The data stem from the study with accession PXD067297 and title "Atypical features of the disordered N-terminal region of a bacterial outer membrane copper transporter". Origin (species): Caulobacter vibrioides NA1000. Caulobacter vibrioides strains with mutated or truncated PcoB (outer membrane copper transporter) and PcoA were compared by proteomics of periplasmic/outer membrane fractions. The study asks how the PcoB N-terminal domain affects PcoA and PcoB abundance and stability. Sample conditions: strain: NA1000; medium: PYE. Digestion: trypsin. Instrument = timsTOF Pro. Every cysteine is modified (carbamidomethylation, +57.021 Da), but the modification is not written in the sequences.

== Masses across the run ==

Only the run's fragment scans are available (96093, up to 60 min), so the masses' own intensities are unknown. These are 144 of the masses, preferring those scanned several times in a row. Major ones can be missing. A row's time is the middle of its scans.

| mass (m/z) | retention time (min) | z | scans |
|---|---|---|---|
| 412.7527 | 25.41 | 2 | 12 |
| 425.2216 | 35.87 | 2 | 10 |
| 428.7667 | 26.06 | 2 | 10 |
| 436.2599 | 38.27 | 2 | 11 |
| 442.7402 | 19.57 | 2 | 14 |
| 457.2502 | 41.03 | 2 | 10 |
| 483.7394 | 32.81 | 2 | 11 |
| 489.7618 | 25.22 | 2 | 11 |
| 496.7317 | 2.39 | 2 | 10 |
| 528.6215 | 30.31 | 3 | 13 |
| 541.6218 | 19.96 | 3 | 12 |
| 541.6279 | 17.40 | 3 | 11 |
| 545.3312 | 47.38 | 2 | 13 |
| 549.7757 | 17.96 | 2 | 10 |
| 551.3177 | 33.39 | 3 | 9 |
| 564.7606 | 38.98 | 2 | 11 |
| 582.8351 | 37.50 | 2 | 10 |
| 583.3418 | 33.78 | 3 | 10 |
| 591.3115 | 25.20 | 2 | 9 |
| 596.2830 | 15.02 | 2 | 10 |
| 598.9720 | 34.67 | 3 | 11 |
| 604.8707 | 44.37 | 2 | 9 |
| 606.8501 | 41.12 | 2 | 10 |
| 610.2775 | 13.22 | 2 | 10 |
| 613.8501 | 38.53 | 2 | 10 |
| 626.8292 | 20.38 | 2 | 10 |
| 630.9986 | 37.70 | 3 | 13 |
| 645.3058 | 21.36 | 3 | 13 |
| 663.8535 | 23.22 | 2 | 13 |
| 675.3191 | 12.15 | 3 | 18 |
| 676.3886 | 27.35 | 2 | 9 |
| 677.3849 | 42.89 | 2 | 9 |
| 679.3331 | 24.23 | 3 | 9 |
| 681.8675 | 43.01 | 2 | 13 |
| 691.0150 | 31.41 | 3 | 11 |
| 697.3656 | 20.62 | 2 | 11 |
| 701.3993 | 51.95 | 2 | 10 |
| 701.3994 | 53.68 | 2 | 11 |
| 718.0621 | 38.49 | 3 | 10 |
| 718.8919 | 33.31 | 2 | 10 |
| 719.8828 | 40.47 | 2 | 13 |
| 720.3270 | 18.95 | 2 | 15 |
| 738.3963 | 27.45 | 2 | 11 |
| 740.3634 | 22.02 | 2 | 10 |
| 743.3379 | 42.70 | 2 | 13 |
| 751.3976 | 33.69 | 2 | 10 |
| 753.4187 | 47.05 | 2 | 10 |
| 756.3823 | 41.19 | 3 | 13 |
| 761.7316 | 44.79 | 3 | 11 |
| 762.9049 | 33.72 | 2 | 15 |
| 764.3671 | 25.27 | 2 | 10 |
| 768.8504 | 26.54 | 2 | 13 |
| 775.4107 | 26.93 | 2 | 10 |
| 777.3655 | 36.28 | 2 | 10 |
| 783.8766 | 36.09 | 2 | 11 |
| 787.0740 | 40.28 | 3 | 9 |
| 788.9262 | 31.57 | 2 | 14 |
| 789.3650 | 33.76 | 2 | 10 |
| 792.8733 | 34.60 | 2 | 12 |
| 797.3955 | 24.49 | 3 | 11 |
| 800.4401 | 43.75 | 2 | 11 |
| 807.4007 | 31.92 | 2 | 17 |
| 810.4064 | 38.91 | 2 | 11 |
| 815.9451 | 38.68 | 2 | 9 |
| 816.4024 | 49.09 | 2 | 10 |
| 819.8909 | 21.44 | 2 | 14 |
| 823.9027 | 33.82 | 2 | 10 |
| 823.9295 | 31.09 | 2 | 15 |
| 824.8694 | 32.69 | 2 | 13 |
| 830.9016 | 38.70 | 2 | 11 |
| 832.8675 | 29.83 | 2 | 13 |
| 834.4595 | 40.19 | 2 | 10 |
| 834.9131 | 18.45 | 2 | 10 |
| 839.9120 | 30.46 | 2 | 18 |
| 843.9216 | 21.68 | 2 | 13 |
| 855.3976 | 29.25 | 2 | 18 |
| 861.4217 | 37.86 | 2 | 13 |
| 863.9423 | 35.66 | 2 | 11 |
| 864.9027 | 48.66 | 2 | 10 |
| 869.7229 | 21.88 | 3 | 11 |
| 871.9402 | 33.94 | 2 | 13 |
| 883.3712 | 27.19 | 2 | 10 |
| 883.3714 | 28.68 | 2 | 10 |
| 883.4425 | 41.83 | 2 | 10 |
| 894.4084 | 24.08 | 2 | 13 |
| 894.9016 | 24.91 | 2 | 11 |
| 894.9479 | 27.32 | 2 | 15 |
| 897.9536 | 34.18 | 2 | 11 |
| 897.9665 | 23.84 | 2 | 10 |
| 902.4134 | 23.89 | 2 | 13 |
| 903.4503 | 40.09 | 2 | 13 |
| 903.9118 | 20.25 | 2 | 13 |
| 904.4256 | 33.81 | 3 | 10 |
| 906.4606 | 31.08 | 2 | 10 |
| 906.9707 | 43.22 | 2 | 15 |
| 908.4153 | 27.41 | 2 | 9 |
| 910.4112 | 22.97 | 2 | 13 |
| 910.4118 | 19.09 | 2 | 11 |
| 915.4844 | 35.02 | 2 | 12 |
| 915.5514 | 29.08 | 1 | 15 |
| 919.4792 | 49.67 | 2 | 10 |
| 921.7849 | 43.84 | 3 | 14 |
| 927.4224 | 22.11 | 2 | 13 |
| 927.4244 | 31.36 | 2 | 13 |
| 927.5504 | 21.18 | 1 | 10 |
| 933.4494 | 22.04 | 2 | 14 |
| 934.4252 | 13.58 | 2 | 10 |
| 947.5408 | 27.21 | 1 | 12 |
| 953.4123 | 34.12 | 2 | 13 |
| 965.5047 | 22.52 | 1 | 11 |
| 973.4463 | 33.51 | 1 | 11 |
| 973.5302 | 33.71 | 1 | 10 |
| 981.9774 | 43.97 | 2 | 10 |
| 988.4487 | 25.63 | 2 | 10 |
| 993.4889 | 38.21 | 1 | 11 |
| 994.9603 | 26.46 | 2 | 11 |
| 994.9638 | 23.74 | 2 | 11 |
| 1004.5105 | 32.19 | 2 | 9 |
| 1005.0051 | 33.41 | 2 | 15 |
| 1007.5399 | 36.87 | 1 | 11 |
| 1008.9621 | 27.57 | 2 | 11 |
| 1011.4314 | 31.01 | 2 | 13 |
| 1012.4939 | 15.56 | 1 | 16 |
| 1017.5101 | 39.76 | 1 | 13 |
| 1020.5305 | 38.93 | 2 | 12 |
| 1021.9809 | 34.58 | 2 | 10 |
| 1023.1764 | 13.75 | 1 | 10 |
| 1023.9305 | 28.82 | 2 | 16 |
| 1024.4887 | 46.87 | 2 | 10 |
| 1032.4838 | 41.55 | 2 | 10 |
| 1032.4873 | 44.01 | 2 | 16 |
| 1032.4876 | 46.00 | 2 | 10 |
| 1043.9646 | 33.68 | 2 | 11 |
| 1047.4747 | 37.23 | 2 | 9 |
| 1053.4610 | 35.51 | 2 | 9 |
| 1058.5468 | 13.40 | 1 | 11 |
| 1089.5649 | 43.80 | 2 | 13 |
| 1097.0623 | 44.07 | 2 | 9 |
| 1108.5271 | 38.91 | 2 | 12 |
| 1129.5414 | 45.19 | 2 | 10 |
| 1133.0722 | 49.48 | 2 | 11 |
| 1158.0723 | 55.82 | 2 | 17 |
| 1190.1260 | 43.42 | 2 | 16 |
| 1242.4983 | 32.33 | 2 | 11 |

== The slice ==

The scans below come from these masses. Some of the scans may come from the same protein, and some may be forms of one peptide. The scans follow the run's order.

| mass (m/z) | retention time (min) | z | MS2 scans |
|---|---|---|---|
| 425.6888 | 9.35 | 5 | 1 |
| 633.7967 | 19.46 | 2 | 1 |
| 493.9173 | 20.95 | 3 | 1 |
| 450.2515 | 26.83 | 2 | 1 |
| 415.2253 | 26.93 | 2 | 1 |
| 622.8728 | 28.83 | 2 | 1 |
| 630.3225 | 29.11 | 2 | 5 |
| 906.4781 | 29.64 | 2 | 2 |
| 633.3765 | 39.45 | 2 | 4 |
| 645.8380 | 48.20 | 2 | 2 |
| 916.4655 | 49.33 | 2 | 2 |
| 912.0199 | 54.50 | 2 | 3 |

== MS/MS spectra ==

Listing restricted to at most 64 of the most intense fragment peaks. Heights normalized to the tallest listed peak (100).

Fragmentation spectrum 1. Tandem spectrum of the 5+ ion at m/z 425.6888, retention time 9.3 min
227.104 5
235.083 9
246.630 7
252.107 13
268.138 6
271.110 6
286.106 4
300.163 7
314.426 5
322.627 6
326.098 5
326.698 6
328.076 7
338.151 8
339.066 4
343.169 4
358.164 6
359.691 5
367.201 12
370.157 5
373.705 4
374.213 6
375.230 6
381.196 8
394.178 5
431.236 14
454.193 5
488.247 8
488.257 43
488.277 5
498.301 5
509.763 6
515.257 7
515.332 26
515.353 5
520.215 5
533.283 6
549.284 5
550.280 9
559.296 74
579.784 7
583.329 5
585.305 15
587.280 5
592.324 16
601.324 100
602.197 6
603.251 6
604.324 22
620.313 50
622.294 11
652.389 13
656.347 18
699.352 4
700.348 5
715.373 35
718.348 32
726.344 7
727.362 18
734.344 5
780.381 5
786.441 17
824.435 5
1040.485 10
Fragment assignments: no ion series assigned
Peptide: no peptide assigned
A peptide near this m/z would explain some peaks: VTGHGPAPAGGGAAR, charge 3, m/z 425.89; its peaks: 374.213 -> y4, 431.236 -> y5, 488.257 -> y6, 559.296 -> y7, 620.313 -> b7, 656.347 -> y8, 824.435 -> y10

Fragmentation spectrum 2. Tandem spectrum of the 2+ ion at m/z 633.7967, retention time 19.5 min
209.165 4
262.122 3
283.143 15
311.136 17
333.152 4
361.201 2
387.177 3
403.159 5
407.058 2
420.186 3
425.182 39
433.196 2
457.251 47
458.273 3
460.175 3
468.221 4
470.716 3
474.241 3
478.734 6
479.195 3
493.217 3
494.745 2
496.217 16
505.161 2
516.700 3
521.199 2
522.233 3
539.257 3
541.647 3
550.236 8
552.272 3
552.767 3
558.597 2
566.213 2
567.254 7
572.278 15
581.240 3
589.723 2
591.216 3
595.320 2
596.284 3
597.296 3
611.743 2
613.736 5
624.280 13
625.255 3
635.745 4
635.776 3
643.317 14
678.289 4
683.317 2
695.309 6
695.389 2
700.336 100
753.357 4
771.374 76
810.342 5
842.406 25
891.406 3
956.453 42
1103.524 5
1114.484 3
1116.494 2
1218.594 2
Fragment assignments: 457.251 -> y4, 572.278 -> y5 +D, 643.317 -> y6 +A, 700.336 -> y7 +G, 771.374 -> y8 +A, 842.406 -> y9 +A, 956.453 -> y10 +N, 478.734 -> y10^2, 1103.524 -> y11 +F, 552.272 -> y11^2, 311.136 -> b2 +YF, 425.182 -> b3 +N, 496.217 -> b4 +A, 567.254 -> b5 +A, 624.280 -> b6 +G, 695.309 -> b7 +A, 810.342 -> b8 +D, 683.317 -> y7-NH3, 753.357 -> y8-H2O, 479.195 -> b4-NH3, 550.236 -> b5-NH3, 678.289 -> b7-NH3, 283.143 -> a2, 468.221 -> a4, 539.257 -> a5, 596.284 -> a6, 333.152 -> int FNA
Peptide: YFNAAGADPQGR (almost certain, 99%)

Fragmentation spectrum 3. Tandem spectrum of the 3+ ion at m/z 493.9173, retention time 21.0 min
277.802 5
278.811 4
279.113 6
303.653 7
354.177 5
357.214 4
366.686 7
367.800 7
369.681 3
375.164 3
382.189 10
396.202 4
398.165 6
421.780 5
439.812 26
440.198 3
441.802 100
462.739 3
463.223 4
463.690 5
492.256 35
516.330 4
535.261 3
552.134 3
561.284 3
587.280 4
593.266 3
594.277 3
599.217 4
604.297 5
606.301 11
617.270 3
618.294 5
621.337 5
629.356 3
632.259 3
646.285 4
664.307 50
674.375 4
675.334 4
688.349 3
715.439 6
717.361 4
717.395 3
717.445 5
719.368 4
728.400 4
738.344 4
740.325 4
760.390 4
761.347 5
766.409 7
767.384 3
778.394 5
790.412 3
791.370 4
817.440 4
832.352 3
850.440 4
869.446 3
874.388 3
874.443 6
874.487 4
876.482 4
Fragment assignments: 492.256 -> y4, 606.301 -> y5 +N, 303.653 -> y5^2, 593.266 -> b5, 664.307 -> b6 +A, 761.347 -> b7 +P, 874.443 -> b8 +L, 646.285 -> b6-H2O, 375.164 -> int NPY, 621.337 -> int PQAPLN
Peptide: ETHPQAPLNPYGR (highly likely, 90%)

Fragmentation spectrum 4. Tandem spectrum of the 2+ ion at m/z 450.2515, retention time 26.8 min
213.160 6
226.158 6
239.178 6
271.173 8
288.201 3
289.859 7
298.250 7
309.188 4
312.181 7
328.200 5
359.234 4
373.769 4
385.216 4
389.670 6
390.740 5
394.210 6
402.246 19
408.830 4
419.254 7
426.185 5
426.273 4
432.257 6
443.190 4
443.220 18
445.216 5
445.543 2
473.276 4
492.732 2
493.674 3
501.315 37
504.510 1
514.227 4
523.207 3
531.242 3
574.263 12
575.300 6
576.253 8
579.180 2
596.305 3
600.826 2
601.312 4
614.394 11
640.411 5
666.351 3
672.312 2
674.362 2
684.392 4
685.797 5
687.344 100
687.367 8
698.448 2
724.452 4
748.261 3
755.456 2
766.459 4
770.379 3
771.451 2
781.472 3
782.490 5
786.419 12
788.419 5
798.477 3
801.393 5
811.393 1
Fragment assignments: 312.181 -> y2 +HR, 443.220 -> y3 +M, 574.263 -> y4 +M, 687.344 -> y5 +L, 786.419 -> y6 +V, 213.160 -> b2 +LV, 426.185 -> y3-NH3, 298.250 -> a3
Peptide: LVLMMHR (almost certain, 99%)

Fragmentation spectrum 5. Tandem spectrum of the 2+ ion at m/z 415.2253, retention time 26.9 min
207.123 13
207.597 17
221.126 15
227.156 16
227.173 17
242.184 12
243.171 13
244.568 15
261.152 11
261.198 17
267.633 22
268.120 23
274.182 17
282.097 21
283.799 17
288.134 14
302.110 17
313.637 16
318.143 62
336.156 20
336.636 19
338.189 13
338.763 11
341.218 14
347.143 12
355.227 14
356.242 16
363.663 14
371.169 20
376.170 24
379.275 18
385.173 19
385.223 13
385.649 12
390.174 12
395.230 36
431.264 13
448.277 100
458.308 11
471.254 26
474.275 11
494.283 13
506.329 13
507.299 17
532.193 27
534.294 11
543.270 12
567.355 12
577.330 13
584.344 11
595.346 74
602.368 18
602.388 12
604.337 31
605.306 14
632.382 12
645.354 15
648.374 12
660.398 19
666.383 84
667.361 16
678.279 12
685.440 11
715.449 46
Fragment assignments: 448.277 -> y4, 595.346 -> y5 +F, 666.383 -> y6 +A, 242.184 -> y2-H2O, 243.171 -> y2-NH3, 577.330 -> y5-H2O, 648.374 -> y6-H2O, 318.143 -> int FST-H2O, 336.156 -> int FST
Peptide: YAFSTLK (highly likely, 95%)

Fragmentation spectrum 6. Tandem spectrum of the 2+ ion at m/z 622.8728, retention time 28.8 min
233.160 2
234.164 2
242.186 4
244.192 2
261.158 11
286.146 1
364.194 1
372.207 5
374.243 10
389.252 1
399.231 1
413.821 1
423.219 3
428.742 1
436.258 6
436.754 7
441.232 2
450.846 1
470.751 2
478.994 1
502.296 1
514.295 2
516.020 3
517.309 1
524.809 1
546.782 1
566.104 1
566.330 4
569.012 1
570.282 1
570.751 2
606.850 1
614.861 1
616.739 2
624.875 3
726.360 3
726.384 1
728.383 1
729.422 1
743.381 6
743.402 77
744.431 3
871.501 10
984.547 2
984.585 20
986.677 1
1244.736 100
Fragment assignments: 517.309 -> y4, 743.402 -> y6 +PE, 372.207 -> y6^2, 871.501 -> y7 +K, 436.258 -> y7^2, 984.585 -> y8 +L, 566.330 -> y9^2 +F, 261.158 -> b2 +IF, 374.243 -> b3 +L, 399.231 -> y3-NH3, 726.384 -> y6-NH3, 1244.736 -> precursor, 242.186 -> int LK, 389.252 -> int FLK, 441.232 -> int PETL
Peptide: IFLKPETLQR (almost certain, 99%)

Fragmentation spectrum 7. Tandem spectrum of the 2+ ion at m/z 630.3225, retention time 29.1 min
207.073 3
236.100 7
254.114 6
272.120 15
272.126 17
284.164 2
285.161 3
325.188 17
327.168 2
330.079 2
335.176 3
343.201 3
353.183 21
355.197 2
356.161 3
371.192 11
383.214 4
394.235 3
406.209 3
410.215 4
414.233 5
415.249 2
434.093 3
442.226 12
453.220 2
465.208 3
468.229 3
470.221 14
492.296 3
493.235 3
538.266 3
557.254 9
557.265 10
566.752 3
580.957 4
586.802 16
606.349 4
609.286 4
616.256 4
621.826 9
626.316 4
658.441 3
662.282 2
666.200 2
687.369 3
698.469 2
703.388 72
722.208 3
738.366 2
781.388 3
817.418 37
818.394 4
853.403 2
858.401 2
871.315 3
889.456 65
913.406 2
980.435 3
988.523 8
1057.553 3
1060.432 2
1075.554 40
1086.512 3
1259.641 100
Fragment assignments: no ion series assigned
Peptide: none found
A peptide near this m/z would explain some peaks: SPSVANPNVAFR, charge 2, m/z 629.83; its peaks: 272.126 -> b3, 371.192 -> b4, 442.226 -> b5, 492.296 -> y4, 703.388 -> y6

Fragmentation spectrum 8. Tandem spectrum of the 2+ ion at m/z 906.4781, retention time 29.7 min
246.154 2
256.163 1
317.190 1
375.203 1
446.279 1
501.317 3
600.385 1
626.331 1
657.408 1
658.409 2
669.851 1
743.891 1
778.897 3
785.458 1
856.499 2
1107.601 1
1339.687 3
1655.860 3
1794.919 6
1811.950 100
Fragment assignments: 246.154 -> y2 +AR, 317.190 -> y3 +A, 501.317 -> y5 +AL, 600.385 -> y6 +V, 657.408 -> y7 +G, 785.458 -> y8 +Q, 856.499 -> y9 +A, 1107.601 -> y11 +NH, 626.331 -> y13^2 +SG, 669.851 -> y14^2 +S, 778.897 -> y16^2 +AF, 1655.860 -> y17 +V, 256.163 -> b3 +GVV, 1811.950 -> precursor
Peptide: GVVAFSSGNHAQGVALAAR (almost certain, 99%)

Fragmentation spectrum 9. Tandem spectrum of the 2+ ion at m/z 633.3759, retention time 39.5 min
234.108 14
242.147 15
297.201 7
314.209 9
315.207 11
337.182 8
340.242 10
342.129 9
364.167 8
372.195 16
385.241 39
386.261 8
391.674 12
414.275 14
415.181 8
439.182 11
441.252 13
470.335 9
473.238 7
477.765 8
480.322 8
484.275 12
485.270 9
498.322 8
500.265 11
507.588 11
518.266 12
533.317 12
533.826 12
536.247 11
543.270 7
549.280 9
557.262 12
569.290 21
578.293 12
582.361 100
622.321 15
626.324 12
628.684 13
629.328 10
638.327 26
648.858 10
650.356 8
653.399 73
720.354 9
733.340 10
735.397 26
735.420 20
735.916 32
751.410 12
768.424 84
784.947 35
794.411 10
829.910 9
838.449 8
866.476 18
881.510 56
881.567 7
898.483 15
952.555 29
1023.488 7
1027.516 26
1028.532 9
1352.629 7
Fragment assignments: no ion series assigned
Peptide: no reliable match

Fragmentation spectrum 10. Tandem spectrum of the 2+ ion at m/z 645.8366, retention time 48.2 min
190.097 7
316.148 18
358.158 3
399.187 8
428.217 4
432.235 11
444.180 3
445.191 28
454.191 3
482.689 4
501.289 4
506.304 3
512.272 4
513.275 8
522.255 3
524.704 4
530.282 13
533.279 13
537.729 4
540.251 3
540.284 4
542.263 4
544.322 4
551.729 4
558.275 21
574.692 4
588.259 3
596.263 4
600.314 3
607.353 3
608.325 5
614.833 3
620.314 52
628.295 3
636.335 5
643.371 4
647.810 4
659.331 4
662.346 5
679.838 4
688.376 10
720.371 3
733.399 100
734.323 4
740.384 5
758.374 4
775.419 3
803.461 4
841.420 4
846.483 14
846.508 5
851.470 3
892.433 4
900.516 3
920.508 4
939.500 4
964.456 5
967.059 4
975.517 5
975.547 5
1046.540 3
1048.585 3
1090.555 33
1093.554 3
Fragment assignments: 432.235 -> y3 +AWR, 533.279 -> y4 +T, 620.314 -> y5 +S, 733.399 -> y6 +L, 846.483 -> y7 +I, 975.517 -> y8 +E, 1090.555 -> y9 +D, 316.148 -> b3 +SLD, 445.191 -> b4 +E, 558.275 -> b5 +I, 740.384 -> b7-H2O, 841.420 -> b8-H2O, 530.282 -> a5, 358.158 -> int LDE
Peptide: SLDEILSTAWR (almost certain, 99%)

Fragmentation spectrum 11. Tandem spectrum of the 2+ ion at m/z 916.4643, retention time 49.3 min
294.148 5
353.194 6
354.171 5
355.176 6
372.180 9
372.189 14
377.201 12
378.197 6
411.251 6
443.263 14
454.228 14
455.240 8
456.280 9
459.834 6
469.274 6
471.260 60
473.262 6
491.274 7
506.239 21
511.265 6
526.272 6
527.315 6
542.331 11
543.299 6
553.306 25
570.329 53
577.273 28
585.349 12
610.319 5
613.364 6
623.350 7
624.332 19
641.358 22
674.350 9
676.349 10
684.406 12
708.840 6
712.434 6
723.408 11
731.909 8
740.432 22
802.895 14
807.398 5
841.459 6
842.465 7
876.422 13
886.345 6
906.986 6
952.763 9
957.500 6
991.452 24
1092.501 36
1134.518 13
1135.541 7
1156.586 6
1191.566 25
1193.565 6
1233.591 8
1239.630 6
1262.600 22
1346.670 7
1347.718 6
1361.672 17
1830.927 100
Fragment assignments: 377.201 -> y3 +AMR, 506.239 -> y4 +E, 577.273 -> y5 +A, 676.349 -> y6 +V, 876.422 -> y8 +AE, 991.452 -> y9 +D, 1092.501 -> y10 +T, 1191.566 -> y11 +V, 1262.600 -> y12 +A, 1361.672 -> y13 +V, 802.895 -> y16^2 +SGV, 372.189 -> b4, 471.260 -> b5 +V, 570.329 -> b6 +V, 641.358 -> b7 +A, 740.432 -> b8 +V, 1156.586 -> b12, 354.171 -> b4-H2O, 454.228 -> b5-NH3, 553.306 -> b6-NH3, 623.350 -> b7-H2O, 624.332 -> b7-NH3, 723.408 -> b8-NH3, 443.263 -> a5, 542.331 -> a6, 613.364 -> a7, 712.434 -> a8
Peptide: NLSGVVAVTDAEVAEAMR (almost certain, 99%)

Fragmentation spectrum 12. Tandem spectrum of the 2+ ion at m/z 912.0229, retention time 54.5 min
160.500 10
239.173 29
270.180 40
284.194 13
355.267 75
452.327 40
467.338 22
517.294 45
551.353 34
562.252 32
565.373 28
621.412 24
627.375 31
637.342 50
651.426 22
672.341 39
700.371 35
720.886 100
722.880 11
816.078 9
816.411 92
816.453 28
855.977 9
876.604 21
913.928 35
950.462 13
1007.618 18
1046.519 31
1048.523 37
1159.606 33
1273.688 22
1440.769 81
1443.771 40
Fragment assignments: 517.294 -> y5, 816.411 -> y8 +PSD, 1046.519 -> y10 +VM, 1159.606 -> y11 +I, 1440.769 -> y14 +PAL, 720.886 -> y14^2, 284.194 -> b3 +LLG, 551.353 -> b6 +VPA, 876.604 -> b9 +LIV, 1007.618 -> b10 +M, 270.180 -> int LGV
Peptide: LLGVPALIVMPSDSPSVK (highly likely, 90%)

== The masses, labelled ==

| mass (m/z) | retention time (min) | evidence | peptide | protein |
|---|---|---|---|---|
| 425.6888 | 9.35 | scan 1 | no label | - |
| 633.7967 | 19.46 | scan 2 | YFNAAGADPQGR | UDP-glucose 4-epimerase (A0A0H3C4G6) |
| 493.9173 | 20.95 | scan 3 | ETHPQAPLNPYGR | UDP-glucose 4-epimerase (A0A0H3C4G6) |
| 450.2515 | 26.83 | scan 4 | LVLMMHR | RpoE-family sigma factor (A0A0H3C440) |
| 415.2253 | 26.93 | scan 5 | YAFSTLK | Threo-3-hydroxyaspartate ammonia-lyase (A0A0H3CCI7) |
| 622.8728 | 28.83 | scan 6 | IFLKPETLQR | Threo-3-hydroxyaspartate ammonia-lyase (A0A0H3CCI7) |
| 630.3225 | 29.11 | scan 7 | no label | - |
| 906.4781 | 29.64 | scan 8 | GVVAFSSGNHAQGVALAAR | Threo-3-hydroxyaspartate ammonia-lyase (A0A0H3CCI7) |
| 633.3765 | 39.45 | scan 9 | no label | - |
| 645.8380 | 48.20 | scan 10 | SLDEILSTAWR | UDP-glucose 4-epimerase (A0A0H3C4G6) |
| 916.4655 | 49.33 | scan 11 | NLSGVVAVTDAEVAEAMR | Threo-3-hydroxyaspartate ammonia-lyase (A0A0H3CCI7) |
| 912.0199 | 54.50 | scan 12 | LLGVPALIVMPSDSPSVK | Threo-3-hydroxyaspartate ammonia-lyase (A0A0H3CCI7) |

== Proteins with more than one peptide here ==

- Scans 2, 3 and 10: 3 peptides of UDP-glucose 4-epimerase (CCNA_00090, A0A0H3C4G6). These scans cover residues 131-143, 168-179 and 307-317 of its 327 residues.
- Scans 5, 6, 8, 11 and 12: 5 peptides of Threo-3-hydroxyaspartate ammonia-lyase (CCNA_03203, A0A0H3CCI7). These scans cover residues 38-47, 71-107 and 253-277 of its 325 residues.